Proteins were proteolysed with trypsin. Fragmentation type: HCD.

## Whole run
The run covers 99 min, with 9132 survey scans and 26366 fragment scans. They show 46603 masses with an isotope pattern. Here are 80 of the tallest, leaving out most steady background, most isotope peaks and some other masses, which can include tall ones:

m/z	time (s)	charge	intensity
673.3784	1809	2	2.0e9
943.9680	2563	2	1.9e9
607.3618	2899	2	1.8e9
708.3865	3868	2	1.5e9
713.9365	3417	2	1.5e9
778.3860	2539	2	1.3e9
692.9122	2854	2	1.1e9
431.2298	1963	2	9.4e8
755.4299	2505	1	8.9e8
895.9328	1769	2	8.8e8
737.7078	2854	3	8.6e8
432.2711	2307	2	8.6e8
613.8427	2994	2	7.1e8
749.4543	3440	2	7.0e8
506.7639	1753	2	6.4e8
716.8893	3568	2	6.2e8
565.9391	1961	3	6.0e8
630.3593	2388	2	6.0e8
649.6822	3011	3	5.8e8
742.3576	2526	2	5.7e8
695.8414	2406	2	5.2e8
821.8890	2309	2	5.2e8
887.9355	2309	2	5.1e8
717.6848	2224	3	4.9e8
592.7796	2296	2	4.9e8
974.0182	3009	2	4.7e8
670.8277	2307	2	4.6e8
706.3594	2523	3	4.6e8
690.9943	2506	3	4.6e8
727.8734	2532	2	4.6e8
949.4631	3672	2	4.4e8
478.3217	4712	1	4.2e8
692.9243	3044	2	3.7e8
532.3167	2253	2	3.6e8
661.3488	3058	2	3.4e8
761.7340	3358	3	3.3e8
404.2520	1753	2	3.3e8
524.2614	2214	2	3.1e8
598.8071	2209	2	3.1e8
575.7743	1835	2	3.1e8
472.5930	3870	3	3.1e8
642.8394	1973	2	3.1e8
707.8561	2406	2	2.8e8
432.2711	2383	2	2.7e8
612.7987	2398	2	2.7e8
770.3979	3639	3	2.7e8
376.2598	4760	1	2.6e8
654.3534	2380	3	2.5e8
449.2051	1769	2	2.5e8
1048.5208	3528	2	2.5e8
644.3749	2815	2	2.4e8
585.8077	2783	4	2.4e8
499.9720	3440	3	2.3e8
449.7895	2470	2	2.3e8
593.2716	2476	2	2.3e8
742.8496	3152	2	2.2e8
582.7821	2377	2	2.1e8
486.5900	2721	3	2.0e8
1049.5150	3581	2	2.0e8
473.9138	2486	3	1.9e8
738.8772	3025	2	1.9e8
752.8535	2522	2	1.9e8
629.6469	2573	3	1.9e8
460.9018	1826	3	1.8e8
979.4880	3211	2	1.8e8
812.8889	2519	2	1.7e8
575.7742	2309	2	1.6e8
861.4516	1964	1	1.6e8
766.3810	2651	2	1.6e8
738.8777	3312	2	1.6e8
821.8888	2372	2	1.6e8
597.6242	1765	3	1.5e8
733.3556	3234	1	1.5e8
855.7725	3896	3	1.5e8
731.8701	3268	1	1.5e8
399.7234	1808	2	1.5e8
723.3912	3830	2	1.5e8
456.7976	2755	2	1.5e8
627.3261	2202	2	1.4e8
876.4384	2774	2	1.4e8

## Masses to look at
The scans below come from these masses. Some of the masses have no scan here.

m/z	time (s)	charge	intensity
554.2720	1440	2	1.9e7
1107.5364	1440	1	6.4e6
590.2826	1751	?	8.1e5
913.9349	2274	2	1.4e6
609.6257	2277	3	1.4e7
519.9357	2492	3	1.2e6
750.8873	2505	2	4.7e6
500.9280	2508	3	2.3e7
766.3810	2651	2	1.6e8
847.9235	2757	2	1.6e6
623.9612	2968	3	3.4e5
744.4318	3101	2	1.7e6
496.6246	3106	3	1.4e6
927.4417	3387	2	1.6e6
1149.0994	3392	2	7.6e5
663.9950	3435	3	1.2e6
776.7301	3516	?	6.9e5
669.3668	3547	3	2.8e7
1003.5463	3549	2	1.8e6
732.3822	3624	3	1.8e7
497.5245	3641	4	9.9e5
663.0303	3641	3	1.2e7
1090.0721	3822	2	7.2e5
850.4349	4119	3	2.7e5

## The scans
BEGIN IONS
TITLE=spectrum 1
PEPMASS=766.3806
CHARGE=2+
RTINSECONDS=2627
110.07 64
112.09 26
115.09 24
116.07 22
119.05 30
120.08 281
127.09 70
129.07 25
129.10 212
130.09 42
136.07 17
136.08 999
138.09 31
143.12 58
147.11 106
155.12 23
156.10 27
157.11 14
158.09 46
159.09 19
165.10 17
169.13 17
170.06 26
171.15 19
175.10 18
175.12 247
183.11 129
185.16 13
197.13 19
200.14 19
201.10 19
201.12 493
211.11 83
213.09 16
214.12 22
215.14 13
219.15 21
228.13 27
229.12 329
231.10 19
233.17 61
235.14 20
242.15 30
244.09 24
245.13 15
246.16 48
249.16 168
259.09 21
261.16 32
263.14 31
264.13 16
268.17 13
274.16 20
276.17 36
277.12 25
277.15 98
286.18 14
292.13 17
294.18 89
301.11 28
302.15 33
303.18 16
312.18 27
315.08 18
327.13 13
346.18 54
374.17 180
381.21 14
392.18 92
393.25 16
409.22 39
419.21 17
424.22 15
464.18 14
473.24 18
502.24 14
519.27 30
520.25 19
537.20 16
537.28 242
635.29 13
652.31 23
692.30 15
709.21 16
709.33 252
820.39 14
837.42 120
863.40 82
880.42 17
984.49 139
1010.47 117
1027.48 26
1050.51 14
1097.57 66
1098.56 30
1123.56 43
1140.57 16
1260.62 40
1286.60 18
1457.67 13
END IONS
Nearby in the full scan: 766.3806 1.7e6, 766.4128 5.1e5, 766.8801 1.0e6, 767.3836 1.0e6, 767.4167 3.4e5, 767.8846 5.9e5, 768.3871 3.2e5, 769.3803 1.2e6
Peaks accounted for: nothing assigned
Match: none found

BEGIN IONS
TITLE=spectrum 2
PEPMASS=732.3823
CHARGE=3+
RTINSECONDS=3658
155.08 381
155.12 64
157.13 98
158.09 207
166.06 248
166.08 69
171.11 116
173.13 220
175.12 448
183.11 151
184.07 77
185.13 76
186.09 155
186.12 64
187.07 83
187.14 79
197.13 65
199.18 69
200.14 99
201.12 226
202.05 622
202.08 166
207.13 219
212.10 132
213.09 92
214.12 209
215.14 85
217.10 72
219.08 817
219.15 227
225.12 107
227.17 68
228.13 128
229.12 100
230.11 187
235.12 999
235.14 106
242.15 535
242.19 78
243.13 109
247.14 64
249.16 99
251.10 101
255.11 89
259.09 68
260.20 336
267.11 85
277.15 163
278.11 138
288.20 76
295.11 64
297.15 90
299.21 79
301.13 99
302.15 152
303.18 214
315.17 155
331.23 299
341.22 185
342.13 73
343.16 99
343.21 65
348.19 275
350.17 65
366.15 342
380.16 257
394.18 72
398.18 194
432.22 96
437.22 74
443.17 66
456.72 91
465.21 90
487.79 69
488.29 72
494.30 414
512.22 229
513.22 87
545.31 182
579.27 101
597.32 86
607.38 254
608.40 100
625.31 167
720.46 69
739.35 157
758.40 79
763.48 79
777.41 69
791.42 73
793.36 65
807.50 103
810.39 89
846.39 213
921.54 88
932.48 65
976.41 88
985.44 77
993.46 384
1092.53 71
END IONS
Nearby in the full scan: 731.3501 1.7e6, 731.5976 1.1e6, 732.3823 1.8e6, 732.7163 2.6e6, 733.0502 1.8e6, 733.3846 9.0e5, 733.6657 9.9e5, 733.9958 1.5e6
Peaks accounted for: 260.20 [y2 +LK] | 331.23 [y3 +A] | 494.30 [y4 +Y] | 607.38 [y5 +I] | 720.46 [y6 +I] | 807.50 [y7 +S] | 921.54 [y8 +N] | 219.08 [b2 +AM[Oxidation]] | 366.15 [b3 +F] | 465.21 [b4 +V] | 350.17 [b6 2+ +PH] | 242.19 [y2-H2O] | 487.79 [y9-H2O 2+] | 545.31 [y10-NH3 2+] | 155.08 [b2-CH4SO] | 302.15 [b3-CH4SO] | 437.22 [a4]
Match: AM[Oxidation]FVPHYNLNANSIIYALK
Confidence: uncertain, 50%
Alternative assignments: AM[Oxidation]FVPHYNLNANSILYALK [uncertain, 50%]
Mass alone cannot separate the I and L versions.

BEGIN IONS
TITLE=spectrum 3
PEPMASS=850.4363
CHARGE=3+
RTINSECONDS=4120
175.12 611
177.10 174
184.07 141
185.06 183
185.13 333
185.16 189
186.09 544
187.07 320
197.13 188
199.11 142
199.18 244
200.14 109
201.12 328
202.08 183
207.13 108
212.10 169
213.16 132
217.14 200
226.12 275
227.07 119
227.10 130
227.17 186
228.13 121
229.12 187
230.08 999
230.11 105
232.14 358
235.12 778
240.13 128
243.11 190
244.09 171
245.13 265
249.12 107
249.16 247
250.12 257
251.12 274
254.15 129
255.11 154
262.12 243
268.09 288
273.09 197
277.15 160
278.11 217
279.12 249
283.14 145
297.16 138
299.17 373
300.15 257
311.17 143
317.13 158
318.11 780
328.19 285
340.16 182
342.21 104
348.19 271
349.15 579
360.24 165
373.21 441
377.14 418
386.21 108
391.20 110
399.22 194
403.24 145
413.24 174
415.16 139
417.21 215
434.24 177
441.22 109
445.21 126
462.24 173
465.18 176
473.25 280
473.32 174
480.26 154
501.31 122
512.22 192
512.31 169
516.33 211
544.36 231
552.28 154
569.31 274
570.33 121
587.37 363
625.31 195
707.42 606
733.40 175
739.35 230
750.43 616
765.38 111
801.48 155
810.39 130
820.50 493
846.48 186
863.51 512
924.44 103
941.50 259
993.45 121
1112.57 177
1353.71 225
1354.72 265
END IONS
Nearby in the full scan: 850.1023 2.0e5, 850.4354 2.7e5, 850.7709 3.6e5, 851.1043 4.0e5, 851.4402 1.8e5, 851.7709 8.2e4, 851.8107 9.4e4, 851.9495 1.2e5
Peaks accounted for: 373.21 [y3 +PEK] | 501.31 [y4 +K] | 941.50 [y8] | 1112.57 [y10 +GN] | 1353.71 [y13 +GAL] | 230.08 [b3 +DGG] | 377.14 [b4 +F] | 202.08 [a3] | 349.15 [a4] | 1354.72 [y13 isotope]
Match: DGGFMILANYIGALGNPQNTKPEK via the M+1 peak
Confidence: probable, 90%

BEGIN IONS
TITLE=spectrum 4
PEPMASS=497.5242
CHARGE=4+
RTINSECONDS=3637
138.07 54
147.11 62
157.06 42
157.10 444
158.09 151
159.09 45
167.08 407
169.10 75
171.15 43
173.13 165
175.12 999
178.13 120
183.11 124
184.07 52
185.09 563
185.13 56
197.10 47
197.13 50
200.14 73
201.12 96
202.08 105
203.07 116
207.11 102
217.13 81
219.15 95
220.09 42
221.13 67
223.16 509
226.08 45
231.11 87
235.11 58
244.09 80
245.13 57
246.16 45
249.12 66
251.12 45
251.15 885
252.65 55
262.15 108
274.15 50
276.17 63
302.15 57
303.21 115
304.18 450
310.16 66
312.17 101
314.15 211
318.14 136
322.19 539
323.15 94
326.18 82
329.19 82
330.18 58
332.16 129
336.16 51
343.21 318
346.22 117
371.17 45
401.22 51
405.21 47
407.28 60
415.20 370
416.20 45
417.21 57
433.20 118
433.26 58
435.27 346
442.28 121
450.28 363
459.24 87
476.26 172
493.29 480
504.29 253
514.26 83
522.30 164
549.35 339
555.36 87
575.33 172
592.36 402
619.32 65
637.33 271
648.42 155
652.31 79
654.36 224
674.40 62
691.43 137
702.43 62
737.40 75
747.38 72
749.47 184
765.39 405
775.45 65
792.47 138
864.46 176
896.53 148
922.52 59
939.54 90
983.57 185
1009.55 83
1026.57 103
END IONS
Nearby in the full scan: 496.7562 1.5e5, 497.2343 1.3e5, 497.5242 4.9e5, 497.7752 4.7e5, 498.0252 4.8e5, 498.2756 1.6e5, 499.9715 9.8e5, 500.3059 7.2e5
Peaks accounted for: 175.12 [y1 +R] | 346.22 [y2 +K[Carbamyl]] | 493.29 [y3 +F] | 592.36 [y4 +V] | 691.43 [y5 +V] | 792.47 [y6 +T] | 939.54 [y7 +F] | 1026.57 [y8 +S] | 251.15 [b2 +HL] | 322.19 [b3 +A] | 435.27 [b4 +L] | 522.30 [b5 +S] | 637.33 [b6 +D] | 765.39 [b7 +Q] | 864.46 [b8 +V] | 158.09 [y1-NH3] | 329.19 [y2-NH3] | 476.26 [y3-NH3] | 575.33 [y4-NH3] | 674.40 [y5-NH3] | 775.45 [y6-NH3] | 922.52 [y7-NH3] | 1009.55 [y8-NH3] | 304.18 [b3-H2O] | 504.29 [b5-H2O] | 252.65 [b5-H2O 2+] | 619.32 [b6-H2O] | 310.16 [b6-H2O 2+] | 747.38 [b7-H2O] | 223.16 [a2] | 407.28 [a4] | 737.40 [a7] | 157.10 [int(PS-CO)] | 167.08 [int(PS-H2O)] | 173.13 [int(LS-CO)] | 183.11 [int(LS-H2O)] | 185.09 [int(PS)] | 185.13 [int(LA)] | 197.13 [int(VP)] | 201.12 [int(LS)] | 203.07 [int(SD)] | 207.11 [int(SF-CO)] | 221.13 [int(FT-CO)] | 231.11 [int(FT-H2O)] | 235.11 [int(SF)] | 244.09 [int(DQ)] | 249.12 [int(FT)] | 314.15 [int(PSF-H2O)] | 318.14 [int(SFT-H2O)] | 332.16 [int(PSF)] | 336.16 [int(SFT)] | 433.20 [int(PSFT)]
Match: HLALSDQVPSFTVVFK[Carbamyl]R
Confidence: probable, 90%

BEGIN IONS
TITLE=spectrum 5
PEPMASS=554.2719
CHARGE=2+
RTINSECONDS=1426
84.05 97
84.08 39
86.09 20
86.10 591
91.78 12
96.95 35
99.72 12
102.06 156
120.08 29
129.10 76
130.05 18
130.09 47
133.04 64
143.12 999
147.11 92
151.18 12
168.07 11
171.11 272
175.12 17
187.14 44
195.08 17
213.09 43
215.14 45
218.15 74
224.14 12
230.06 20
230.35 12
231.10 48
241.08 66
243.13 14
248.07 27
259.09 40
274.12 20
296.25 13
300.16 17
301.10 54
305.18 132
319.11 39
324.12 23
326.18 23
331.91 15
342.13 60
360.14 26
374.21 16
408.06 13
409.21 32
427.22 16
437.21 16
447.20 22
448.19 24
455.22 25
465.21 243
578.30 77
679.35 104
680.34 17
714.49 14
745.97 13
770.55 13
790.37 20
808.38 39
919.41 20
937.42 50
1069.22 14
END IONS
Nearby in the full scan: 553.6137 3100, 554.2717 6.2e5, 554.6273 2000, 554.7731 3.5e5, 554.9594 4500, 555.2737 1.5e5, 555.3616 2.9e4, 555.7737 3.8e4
Peaks accounted for: 147.11 [y1 +K] | 218.15 [y2 +A] | 305.18 [y3 +S] | 465.21 [y4 +C[Carbamidomethyl]] | 578.30 [y5 +I] | 679.35 [y6 +T] | 808.38 [y7 +E] | 937.42 [y8 +E] | 171.11 [b2 +GL] | 300.16 [b3 +E] | 129.10 [y1-H2O] | 130.09 [y1-NH3] | 447.20 [y4-H2O] | 448.19 [y4-NH3] | 790.37 [y7-H2O] | 919.41 [y8-H2O] | 143.12 [a2] | 187.14 [int(TI-CO)] | 213.09 [int(ET-H2O)] | 215.14 [int(TI)] | 230.06 [int(C[Carbamidomethyl]S-H2O)] | 231.10 [int(ET)] | 241.08 [int(EE-H2O)] | 243.13 [int(LE)] | 248.07 [int(C[Carbamidomethyl]S)] | 259.09 [int(EE)] | 274.12 [int(IC[Carbamidomethyl])] | 301.10 [int(C[Carbamidomethyl]SA-H2O)] | 319.11 [int(C[Carbamidomethyl]SA)] | 342.13 [int(EET-H2O)] | 360.14 [int(EET)] | 84.05 [imm E-H2O] | 84.08 [imm K-NH3] | 86.10 [imm L/I] | 102.06 [imm E] | 133.04 [imm C(cam)]
Match: GLEETIC[Carbamidomethyl]SAK
Confidence: secure, 99%

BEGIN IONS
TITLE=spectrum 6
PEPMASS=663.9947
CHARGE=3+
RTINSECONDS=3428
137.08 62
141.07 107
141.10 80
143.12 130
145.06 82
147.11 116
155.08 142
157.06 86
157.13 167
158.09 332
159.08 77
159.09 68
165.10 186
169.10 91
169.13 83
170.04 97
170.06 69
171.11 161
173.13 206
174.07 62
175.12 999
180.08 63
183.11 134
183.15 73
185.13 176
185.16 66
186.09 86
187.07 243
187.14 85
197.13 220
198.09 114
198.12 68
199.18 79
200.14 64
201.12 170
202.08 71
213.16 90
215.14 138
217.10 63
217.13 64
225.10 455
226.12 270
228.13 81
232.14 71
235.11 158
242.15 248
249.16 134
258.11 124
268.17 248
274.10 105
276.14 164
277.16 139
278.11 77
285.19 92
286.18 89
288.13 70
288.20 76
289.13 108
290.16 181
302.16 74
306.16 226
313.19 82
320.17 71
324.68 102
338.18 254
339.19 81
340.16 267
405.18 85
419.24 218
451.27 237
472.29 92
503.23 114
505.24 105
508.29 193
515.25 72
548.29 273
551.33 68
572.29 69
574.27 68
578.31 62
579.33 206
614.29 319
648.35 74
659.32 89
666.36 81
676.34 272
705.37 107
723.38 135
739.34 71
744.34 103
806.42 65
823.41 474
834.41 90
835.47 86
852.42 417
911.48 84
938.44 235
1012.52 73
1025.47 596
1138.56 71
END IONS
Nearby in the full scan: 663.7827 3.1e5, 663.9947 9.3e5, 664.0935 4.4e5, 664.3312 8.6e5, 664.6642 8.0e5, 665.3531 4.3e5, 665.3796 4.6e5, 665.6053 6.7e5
Peaks accounted for: 175.12 [y1 +R] | 306.16 [y2 +M] | 419.24 [y3 +I] | 548.29 [y4 +E] | 676.34 [y5 +Q] | 823.41 [y6 +F] | 938.44 [y7 +D] | 1025.47 [y8 +S] | 1138.56 [y9 +I] | 225.10 [b2 +HS] | 338.18 [b3 +L] | 451.27 [b4 +L] | 508.29 [b5 +G] | 579.33 [b6 +A] | 290.16 [b6 2+] | 666.36 [b7 +S] | 723.38 [b8 +G] | 852.42 [b9 +E] | 158.09 [y1-NH3] | 289.13 [y2-NH3] | 659.32 [y5-NH3] | 320.17 [b3-H2O] | 217.13 [b4-H2O 2+] | 648.35 [b7-H2O] | 324.68 [b7-H2O 2+] | 705.37 [b8-H2O] | 834.41 [b9-H2O] | 551.33 [a6] | 141.07 [int(AS-H2O)] | 143.12 [int(LG-CO)] | 145.06 [int(SG)] | 159.08 [int(AS)] | 171.11 [int(LG)] | 173.13 [int(SL-CO)] | 183.11 [int(SL-H2O)] | 187.07 [int(GE)] | 201.12 [int(SL)] | 242.15 [int(LGA)] | 258.11 [int(QE)] | 274.10 [int(SGE)] | 276.14 [int(FQ)] | 405.18 [int(FQE)]
Match: HSLLGASGEISDFQEIMR
Confidence: secure, 99%

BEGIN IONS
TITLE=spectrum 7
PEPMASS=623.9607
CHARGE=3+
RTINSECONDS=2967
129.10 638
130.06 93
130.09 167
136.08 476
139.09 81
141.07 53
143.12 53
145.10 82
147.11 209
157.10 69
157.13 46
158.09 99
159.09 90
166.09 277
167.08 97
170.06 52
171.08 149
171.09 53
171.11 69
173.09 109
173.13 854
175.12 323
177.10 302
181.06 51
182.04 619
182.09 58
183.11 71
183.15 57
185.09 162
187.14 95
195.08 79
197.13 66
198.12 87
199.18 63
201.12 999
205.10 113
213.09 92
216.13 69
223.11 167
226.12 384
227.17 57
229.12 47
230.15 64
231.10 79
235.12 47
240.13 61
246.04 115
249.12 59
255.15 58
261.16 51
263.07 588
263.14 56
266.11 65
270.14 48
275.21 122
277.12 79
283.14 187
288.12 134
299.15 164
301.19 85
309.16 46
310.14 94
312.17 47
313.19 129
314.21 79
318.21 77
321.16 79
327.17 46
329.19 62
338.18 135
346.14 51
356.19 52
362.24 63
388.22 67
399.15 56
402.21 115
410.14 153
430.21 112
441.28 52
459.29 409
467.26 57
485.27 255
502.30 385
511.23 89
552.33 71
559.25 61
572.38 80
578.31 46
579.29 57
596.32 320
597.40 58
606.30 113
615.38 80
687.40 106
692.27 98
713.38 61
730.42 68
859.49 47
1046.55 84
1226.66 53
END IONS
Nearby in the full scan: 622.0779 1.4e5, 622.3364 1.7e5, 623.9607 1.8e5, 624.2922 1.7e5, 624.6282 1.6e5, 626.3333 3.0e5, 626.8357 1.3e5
Peaks accounted for: nothing assigned
Match: unknown

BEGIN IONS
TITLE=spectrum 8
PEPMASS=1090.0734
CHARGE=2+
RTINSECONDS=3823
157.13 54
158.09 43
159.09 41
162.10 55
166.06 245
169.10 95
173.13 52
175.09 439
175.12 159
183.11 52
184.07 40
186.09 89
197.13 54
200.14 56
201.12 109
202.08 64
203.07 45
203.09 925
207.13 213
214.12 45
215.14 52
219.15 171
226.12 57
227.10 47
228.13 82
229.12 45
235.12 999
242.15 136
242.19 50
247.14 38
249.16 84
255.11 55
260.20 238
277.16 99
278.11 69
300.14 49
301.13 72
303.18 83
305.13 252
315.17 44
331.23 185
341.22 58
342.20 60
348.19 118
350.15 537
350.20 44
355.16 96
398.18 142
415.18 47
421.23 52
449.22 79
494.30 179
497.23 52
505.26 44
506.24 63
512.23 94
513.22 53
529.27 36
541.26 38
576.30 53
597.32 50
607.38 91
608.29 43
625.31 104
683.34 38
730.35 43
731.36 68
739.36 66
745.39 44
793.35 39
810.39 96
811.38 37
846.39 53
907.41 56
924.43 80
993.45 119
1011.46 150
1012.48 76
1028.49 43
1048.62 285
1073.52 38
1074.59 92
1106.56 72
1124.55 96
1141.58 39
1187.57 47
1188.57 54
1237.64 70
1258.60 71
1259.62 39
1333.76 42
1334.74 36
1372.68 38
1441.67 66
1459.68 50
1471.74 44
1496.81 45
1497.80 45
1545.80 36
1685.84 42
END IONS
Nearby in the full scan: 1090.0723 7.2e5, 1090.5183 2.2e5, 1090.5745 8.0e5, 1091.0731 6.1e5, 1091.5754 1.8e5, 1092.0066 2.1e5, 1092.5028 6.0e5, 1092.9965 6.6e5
Peaks accounted for: 260.20 [y2 +LK] | 331.23 [y3 +A] | 494.30 [y4 +Y] | 607.38 [y5 +I] | 1333.76 [y12] | 1496.81 [y13 +Y] | 203.09 [b2 +AM] | 350.15 [b3 +F] | 449.22 [b4 +V] | 683.34 [b6 +PH] | 846.39 [b7 +Y] | 1073.52 [b9 +NL] | 1187.57 [b10 +N] | 1258.60 [b11 +A] | 1459.68 [b13 +NS] | 730.35 [b13 2+] | 1685.84 [b15 +II] | 242.19 [y2-H2O] | 1441.67 [b13-H2O] | 175.09 [a2] | 421.23 [a4] | 315.17 [int(NSI)] | 348.19 [int(IYA)] | 398.18 [int(PHY)] | 415.18 [int(HYN)] | 512.23 [int(PHYN)] | 625.31 [int(PHYNL)] | 739.36 [int(PHYNLN)] | 1188.57 [b10 isotope] | 1497.80 [y13 isotope]
Match: AMFVPHYNLNANSIIYALK
Confidence: uncertain, 50%
Alternative assignments: AMFVPHYNLNANSILYALK [uncertain, 50%]
Mass alone cannot separate the I and L versions.

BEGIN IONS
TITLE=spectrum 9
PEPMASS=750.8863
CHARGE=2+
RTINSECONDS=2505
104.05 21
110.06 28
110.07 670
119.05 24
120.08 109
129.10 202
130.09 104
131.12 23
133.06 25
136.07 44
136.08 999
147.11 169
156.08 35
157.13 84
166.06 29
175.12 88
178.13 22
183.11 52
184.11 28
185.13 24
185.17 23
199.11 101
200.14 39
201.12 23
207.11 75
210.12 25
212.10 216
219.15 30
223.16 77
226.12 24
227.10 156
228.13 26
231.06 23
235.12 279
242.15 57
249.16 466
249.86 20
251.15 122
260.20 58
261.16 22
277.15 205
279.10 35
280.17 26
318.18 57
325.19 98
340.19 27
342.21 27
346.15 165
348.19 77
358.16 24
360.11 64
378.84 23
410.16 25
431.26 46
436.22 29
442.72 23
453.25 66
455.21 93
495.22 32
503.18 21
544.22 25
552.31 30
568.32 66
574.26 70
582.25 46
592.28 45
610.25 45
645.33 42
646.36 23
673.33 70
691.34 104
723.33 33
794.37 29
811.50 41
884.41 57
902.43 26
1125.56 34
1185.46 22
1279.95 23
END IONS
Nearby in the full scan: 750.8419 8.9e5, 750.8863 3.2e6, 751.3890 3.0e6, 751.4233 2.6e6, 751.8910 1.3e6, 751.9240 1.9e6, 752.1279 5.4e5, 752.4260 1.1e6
Peaks accounted for: 147.11 [y1 +K] | 261.16 [y2 +N] | 318.18 [y3 +G] | 431.26 [y4 +L] | 568.32 [y5 +H] | 277.15 [b2 +LY] | 348.19 [b3 +A] | 691.34 [b6 +LDD] | 129.10 [y1-H2O] | 130.09 [y1-NH3] | 673.33 [b6-H2O] | 249.16 [a2] | 157.13 [int(AL-CO)] | 185.13 [int(AL)] | 223.16 [int(LH-CO)] | 231.06 [int(DD)] | 251.15 [int(LH)] | 360.11 [int(DDE)] | 495.22 [int(DELH)] | 110.07 [imm H] | 136.08 [imm Y]
Match: LYALDDELHLGNK
Confidence: secure, 99%

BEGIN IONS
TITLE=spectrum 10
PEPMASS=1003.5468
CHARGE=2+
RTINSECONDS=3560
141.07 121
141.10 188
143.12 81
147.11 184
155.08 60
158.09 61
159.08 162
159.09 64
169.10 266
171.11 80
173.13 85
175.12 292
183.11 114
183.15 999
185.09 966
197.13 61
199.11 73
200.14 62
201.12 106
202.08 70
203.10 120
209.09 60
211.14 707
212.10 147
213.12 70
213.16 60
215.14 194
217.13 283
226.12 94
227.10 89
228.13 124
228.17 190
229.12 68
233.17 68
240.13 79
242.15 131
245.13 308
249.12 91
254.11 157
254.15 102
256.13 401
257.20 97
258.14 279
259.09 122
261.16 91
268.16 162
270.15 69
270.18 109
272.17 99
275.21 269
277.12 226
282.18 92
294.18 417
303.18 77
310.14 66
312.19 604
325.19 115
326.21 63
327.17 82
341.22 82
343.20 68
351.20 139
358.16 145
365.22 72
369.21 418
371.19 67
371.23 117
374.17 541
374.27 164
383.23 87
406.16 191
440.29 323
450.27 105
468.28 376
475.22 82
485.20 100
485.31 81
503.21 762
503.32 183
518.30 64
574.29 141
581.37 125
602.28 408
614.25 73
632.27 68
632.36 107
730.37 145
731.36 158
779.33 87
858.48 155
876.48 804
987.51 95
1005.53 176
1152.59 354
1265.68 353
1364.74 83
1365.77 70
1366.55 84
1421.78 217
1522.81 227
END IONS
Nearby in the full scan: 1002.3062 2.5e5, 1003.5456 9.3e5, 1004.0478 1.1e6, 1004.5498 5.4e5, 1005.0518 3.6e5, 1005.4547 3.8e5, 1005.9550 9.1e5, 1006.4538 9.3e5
Peaks accounted for: 147.11 [y1 +K] | 275.21 [y2 +K] | 374.27 [y3 +V] | 503.32 [y4 +E] | 632.36 [y5 +E] | 876.48 [y7 +PF] | 1005.53 [y8 +E] | 1152.59 [y9 +F] | 1265.68 [y10 +I] | 1364.74 [y11 +V] | 1421.78 [y12 +G] | 1522.81 [y13 +T] | 203.10 [b2 +TT] | 371.19 [b4 +AP] | 257.20 [y2-H2O] | 485.31 [y4-H2O] | 858.48 [y7-H2O] | 987.51 [y8-H2O] | 185.09 [b2-H2O] | 256.13 [b3-H2O] | 240.13 [int(TGV-H2O)] | 258.14 [int(TGV)] | 270.15 [int(TAP)] | 270.18 [int(GVI)] | 282.18 [int(APL)] | 294.18 [int(PLT-H2O)] | 312.19 [int(PLT)] | 358.16 [int(EEV)] | 369.21 [int(PLTG)] | 371.23 [int(LTGV)] | 374.17 [int(FEP)] | 383.23 [int(TAPL)] | 406.16 [int(FEE)] | 468.28 [int(PLTGV)] | 503.21 [int(EPFE)] | 581.37 [int(PLTGVI)] | 602.28 [int(PFEEV)]
Match: TTAPLTGVIFEPFEEVKK
Confidence: secure, 99%

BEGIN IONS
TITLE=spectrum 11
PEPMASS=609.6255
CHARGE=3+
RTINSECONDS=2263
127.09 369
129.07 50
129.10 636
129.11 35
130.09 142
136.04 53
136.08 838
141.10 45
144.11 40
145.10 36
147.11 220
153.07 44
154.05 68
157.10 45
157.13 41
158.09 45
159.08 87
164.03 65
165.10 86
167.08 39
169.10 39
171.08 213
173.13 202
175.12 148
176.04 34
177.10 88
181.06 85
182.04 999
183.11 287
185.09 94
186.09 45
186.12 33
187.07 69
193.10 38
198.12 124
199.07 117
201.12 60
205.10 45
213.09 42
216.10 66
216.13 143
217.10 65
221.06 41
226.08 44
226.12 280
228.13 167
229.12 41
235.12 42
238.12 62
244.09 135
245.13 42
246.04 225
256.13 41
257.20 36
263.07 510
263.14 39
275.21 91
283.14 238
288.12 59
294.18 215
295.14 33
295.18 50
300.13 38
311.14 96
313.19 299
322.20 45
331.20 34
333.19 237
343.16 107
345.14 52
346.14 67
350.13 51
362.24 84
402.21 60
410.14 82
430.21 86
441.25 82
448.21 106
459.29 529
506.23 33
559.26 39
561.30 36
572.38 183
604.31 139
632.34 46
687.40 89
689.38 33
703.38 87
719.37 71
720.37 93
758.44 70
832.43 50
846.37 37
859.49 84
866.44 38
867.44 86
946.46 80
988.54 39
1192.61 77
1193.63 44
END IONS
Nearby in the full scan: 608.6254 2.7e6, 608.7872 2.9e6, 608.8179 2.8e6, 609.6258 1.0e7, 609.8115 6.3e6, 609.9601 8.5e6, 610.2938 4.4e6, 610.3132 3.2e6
Peaks accounted for: 147.11 [y1 +K] | 275.21 [y2 +K] | 362.24 [y3 +S] | 459.29 [y4 +P] | 572.38 [y5 +L] | 687.40 [y6 +D] | 758.44 [y7 +A] | 859.49 [y8 +T] | 1192.61 [y11 +GFE] | 263.07 [b2 +DM[Oxidation]] | 410.14 [b3 +F] | 129.10 [y1-H2O] | 130.09 [y1-NH3] | 257.20 [y2-H2O] | 199.07 [b2-CH4SO] | 346.14 [b3-CH4SO]
Match: DM[Oxidation]FPQGFETADLPSKK
Confidence: secure, 99%
Another precursor seems to contribute: DAYFSAIDGTR [z=2] - 175.12 [y1] | 187.07 [b2] | 333.19 [y3] | 350.13 [b3] | 448.21 [y4] | 561.30 [y5] | 632.34 [y6] | 719.37 [y7] | 866.44 [y8]

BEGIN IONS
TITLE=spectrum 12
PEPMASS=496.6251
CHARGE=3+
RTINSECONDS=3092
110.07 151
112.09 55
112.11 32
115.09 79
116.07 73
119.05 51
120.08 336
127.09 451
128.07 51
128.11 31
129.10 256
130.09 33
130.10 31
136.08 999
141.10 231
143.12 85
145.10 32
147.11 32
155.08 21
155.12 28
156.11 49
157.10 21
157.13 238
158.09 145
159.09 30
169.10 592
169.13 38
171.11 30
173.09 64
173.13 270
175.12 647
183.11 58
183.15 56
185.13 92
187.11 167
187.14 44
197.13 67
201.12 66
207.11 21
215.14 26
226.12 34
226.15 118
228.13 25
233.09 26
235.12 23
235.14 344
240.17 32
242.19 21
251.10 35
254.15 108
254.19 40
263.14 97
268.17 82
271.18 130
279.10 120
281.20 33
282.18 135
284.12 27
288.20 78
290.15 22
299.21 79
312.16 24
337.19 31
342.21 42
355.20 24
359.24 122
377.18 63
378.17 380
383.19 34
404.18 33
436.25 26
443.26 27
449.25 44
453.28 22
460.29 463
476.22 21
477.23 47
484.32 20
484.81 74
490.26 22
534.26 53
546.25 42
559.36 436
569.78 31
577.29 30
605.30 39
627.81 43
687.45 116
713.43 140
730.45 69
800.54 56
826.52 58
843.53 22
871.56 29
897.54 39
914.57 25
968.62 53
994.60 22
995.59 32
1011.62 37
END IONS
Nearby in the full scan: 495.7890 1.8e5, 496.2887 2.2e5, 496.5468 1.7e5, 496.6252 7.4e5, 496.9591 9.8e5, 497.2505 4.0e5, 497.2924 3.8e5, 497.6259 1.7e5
Peaks accounted for: 175.12 [y1 +R] | 288.20 [y2 +L] | 359.24 [y3 +A] | 460.29 [y4 +T] | 559.36 [y5 +V] | 730.45 [y6 +K[Carbamyl]] | 843.53 [y7 +I] | 914.57 [y8 +A] | 263.14 [b2 +VY] | 378.17 [b3 +D] | 477.23 [b4 +V] | 158.09 [y1-NH3] | 271.18 [y2-NH3] | 342.21 [y3-NH3] | 443.26 [y4-NH3] | 713.43 [y6-NH3] | 826.52 [y7-NH3] | 897.54 [y8-NH3] | 994.60 [y9-NH3] | 235.14 [a2] | 141.10 [int(PA-CO)] | 145.10 [int(TA-CO)] | 155.08 [int(TA-H2O)] | 157.13 [int(AI-CO)] | 169.10 [int(PA)] | 169.13 [int(VP-CO)] | 173.09 [int(TA)] | 173.13 [int(VT-CO)] | 183.11 [int(VT-H2O)] | 185.13 [int(AI)] | 197.13 [int(VP)] | 201.12 [int(VT)] | 251.10 [int(YD-CO)] | 268.17 [int(VPA)] | 279.10 [int(YD)] | 282.18 [int(PAI)] | 312.16 [int(DVP)] | 383.19 [int(DVPA)] | 453.28 [int(PAIK[Carbamyl])] | 112.09 [imm R-NH3] | 136.08 [imm Y]
Match: VYDVPAIK[Carbamyl]VTALR
Confidence: probable, 90%

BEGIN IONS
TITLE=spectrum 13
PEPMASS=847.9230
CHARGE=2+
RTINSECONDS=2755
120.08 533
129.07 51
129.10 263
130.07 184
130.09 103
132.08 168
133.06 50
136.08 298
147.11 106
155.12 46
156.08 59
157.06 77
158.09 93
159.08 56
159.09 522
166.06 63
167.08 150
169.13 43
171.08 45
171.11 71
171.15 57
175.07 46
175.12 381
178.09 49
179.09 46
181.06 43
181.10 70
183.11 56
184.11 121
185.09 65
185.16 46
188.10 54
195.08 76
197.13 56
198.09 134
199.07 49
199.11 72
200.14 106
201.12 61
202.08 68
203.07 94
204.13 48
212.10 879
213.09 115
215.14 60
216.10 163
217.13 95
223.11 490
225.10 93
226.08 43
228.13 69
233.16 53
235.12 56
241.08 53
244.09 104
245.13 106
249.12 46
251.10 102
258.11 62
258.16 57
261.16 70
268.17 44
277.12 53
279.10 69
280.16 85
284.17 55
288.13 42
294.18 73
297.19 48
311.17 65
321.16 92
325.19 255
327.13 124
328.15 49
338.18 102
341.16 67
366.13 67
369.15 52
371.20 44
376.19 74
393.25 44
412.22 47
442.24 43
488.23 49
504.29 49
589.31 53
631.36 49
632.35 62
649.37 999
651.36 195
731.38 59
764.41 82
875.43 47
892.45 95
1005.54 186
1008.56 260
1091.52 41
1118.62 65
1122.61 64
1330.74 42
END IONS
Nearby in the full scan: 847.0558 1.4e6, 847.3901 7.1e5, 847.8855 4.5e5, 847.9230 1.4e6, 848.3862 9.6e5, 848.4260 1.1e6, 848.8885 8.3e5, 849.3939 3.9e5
Peaks accounted for: 175.12 [y1 +R] | 338.18 [y2 +Y] | 649.37 [y5 +PTI] | 892.45 [y7 +QD] | 1005.54 [y8 +I] | 1118.62 [y9 +I] | 251.10 [b2 +SY] | 366.13 [b3 +D] | 158.09 [y1-NH3] | 321.16 [y2-NH3] | 631.36 [y5-H2O] | 632.35 [y5-NH3] | 875.43 [y7-NH3] | 223.11 [a2] | 325.19 [int(PNI)] | 327.13 [int(DPN)] | 136.08 [imm Y]
Match: SYDPNIIQDPTIYR
Confidence: secure, 99%
Another precursor seems to contribute: NTIFESGTDAAFASHK [z=2] - 147.11 [y1] | 216.10 [b2] | 284.17 [y2] | 371.20 [y3] | 442.24 [y4] | 589.31 [y5] | 1091.52 [y11]

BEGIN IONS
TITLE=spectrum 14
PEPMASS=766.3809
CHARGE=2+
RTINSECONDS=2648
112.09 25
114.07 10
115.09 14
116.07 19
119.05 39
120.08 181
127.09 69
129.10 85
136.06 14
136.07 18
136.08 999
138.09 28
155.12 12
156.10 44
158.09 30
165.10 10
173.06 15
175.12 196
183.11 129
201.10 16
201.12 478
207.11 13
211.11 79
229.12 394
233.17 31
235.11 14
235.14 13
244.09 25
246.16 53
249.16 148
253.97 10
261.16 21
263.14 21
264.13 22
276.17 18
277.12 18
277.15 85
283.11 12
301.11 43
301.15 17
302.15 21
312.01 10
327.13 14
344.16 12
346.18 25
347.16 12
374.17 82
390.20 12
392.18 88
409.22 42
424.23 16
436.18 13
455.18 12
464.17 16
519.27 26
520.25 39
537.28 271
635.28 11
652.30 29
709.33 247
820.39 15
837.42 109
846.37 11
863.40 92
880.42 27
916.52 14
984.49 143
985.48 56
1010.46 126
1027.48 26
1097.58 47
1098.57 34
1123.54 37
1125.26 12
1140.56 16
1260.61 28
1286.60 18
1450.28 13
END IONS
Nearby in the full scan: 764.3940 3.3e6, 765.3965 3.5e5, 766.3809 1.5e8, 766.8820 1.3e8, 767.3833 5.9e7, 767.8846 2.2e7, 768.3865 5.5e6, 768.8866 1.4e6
Peaks accounted for: 175.12 [y1 +R] | 246.16 [y2 +A] | 409.22 [y3 +Y] | 537.28 [y4 +Q] | 652.30 [y5 +D] | 709.33 [y6 +G] | 880.42 [y7 +K[Carbamyl]] | 1027.48 [y8 +F] | 1140.56 [y9 +L] | 229.12 [b2 +EV] | 392.18 [b3 +Y] | 1123.54 [b9] | 1286.60 [b10 +Y] | 158.09 [y1-NH3] | 519.27 [y4-H2O] | 520.25 [y4-NH3] | 635.28 [y5-NH3] | 863.40 [y7-NH3] | 1010.46 [y8-NH3] | 211.11 [b2-H2O] | 374.17 [b3-H2O] | 201.12 [a2] | 173.06 [int(GD)] | 207.11 [int(YA-CO)] | 233.17 [int(LF-CO)] | 235.11 [int(YA)] | 244.09 [int(DQ)] | 249.16 [int(YL-CO)] | 261.16 [int(LF)] | 277.15 [int(YL)] | 301.11 [int(GDQ)] | 344.16 [int(K[Carbamyl]GD)] | 464.17 [int(GDQY)] | 112.09 [imm R-NH3] | 120.08 [imm F] | 136.08 [imm Y]
Match: EVYLFK[Carbamyl]GDQYAR
Confidence: outside chance, 25%

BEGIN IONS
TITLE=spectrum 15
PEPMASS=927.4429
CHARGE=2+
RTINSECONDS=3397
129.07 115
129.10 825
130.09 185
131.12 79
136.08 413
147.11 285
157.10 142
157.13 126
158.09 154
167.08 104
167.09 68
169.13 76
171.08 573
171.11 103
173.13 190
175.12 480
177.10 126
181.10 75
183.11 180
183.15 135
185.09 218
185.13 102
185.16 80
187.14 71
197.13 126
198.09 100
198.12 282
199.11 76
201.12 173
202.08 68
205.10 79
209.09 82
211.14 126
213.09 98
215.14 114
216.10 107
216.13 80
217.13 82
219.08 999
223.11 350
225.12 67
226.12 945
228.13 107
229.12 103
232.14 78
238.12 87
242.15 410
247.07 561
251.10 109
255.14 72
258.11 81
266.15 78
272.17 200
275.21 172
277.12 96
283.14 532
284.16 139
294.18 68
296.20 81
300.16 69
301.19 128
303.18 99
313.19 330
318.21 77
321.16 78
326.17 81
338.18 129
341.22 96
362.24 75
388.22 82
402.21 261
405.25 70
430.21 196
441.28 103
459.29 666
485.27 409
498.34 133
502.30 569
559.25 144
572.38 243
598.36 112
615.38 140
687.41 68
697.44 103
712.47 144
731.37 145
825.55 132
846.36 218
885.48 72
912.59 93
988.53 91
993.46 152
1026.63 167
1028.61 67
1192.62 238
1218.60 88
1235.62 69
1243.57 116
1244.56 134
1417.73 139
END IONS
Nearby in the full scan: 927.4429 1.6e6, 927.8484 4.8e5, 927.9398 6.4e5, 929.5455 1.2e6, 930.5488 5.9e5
Peaks accounted for: nothing assigned
Match: no peptide assigned

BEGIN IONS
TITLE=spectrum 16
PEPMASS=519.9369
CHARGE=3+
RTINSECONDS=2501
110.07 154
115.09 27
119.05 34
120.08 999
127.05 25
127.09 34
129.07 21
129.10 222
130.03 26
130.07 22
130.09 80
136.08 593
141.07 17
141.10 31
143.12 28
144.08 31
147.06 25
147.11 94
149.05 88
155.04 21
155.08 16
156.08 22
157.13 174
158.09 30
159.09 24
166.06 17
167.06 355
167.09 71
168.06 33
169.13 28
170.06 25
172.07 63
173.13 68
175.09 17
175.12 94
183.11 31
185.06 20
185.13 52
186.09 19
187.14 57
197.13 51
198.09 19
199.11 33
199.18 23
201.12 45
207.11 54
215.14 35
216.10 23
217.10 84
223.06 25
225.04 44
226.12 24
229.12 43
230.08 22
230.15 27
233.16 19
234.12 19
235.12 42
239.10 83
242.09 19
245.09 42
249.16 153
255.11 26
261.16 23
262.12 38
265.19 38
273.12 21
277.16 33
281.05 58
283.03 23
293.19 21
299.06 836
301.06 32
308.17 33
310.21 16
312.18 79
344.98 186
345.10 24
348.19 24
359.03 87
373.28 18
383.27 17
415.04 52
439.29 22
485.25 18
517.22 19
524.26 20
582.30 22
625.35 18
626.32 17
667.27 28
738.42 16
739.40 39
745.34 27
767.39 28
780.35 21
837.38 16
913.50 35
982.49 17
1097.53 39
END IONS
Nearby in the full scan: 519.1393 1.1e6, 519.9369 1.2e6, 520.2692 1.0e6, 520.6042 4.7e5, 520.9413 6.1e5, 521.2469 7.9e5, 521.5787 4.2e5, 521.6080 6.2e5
Against scan 9, the neutral mass is about 57.03 Da heavier. The peaks in common include scan 9's b2, b3, y1 and y2. Shifted by that mass: scan 9's y5 to 625.35.
Peaks accounted for: 147.11 [y1 +K] | 261.16 [y2 +N] | 625.35 [y5 +H[Carbamidomethyl]LG] | 738.42 [y6 +L] | 982.49 [y8 +DE] | 1097.53 [y9 +D] | 277.16 [b2 +LY] | 348.19 [b3 +A] | 129.10 [y1-H2O] | 130.09 [y1-NH3] | 249.16 [a2] | 110.07 [imm H] | 136.08 [imm Y]
Match: LYALDDELH[Carbamidomethyl]LGNK
Confidence: favoured, 65%

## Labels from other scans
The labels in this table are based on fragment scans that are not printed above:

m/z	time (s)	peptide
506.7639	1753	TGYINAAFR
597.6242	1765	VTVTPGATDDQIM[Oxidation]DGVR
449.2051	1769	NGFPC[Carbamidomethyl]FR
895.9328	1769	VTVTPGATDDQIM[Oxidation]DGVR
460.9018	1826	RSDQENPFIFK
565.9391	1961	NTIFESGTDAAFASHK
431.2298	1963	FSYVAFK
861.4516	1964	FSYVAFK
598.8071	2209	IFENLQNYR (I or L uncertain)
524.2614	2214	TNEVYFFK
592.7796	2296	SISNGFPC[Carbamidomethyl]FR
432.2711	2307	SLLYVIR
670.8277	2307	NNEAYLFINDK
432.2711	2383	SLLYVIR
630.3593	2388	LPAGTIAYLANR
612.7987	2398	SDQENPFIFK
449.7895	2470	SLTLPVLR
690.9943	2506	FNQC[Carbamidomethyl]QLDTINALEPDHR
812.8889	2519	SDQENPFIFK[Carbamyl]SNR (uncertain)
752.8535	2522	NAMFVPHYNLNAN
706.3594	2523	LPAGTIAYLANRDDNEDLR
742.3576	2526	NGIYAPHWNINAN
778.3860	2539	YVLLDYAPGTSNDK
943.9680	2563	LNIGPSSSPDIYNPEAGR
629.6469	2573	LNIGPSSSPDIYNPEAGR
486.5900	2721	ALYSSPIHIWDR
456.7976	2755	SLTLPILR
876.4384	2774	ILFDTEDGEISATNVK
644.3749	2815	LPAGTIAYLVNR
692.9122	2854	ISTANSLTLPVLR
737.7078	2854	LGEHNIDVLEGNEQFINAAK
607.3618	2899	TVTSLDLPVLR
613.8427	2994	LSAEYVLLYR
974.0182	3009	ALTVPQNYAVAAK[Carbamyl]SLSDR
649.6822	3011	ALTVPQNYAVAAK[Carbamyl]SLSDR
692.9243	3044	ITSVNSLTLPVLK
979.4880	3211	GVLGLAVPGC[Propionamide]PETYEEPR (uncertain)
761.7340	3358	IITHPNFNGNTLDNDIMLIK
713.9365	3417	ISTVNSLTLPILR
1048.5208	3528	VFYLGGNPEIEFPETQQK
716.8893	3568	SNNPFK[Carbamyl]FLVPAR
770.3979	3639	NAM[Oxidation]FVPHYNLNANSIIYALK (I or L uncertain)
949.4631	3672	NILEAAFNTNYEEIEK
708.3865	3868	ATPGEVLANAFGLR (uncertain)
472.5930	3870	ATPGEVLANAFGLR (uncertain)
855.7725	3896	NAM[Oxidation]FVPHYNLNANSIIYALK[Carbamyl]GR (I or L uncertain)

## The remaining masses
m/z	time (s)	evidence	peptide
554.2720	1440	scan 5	GLEETIC[Carbamidomethyl]SAK
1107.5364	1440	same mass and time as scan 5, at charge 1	GLEETIC[Carbamidomethyl]SAK
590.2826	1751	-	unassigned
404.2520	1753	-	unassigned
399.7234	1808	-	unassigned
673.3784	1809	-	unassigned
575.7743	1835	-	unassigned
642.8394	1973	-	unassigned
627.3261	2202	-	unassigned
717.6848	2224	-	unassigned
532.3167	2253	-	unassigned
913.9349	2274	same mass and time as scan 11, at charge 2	DM[Oxidation]FPQGFETADLPSKK
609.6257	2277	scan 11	DM[Oxidation]FPQGFETADLPSKK
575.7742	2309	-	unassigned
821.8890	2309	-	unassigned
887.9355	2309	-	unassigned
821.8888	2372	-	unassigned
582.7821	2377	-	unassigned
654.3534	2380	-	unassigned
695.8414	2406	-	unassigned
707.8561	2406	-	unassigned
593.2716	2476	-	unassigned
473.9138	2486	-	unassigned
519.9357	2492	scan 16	LYALDDELH[Carbamidomethyl]LGNK (uncertain)
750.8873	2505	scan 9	LYALDDELHLGNK
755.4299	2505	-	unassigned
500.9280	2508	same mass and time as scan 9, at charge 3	LYALDDELHLGNK
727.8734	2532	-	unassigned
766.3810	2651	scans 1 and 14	EVYLFK[Carbamyl]GDQYAR (only a guess)
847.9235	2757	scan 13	SYDPNIIQDPTIYR
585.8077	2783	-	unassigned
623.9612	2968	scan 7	unassigned
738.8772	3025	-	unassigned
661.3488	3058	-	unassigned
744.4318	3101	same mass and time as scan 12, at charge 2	VYDVPAIK[Carbamyl]VTALR
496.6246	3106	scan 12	VYDVPAIK[Carbamyl]VTALR
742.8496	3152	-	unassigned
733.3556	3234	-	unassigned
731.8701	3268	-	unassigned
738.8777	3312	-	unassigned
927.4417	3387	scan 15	unassigned
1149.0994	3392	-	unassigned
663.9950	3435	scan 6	HSLLGASGEISDFQEIMR
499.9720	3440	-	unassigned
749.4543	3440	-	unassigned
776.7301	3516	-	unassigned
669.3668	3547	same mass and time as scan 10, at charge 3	TTAPLTGVIFEPFEEVKK
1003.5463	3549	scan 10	TTAPLTGVIFEPFEEVKK
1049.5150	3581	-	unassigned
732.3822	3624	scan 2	AM[Oxidation]FVPHYNLNANSIIYALK (I or L uncertain)
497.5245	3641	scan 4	HLALSDQVPSFTVVFK[Carbamyl]R
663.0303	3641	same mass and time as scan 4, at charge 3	HLALSDQVPSFTVVFK[Carbamyl]R
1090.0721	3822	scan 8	AMFVPHYNLNANSIIYALK (I or L uncertain)
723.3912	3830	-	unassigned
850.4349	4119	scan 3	DGGFMILANYIGALGNPQNTKPEK via the M+1 peak
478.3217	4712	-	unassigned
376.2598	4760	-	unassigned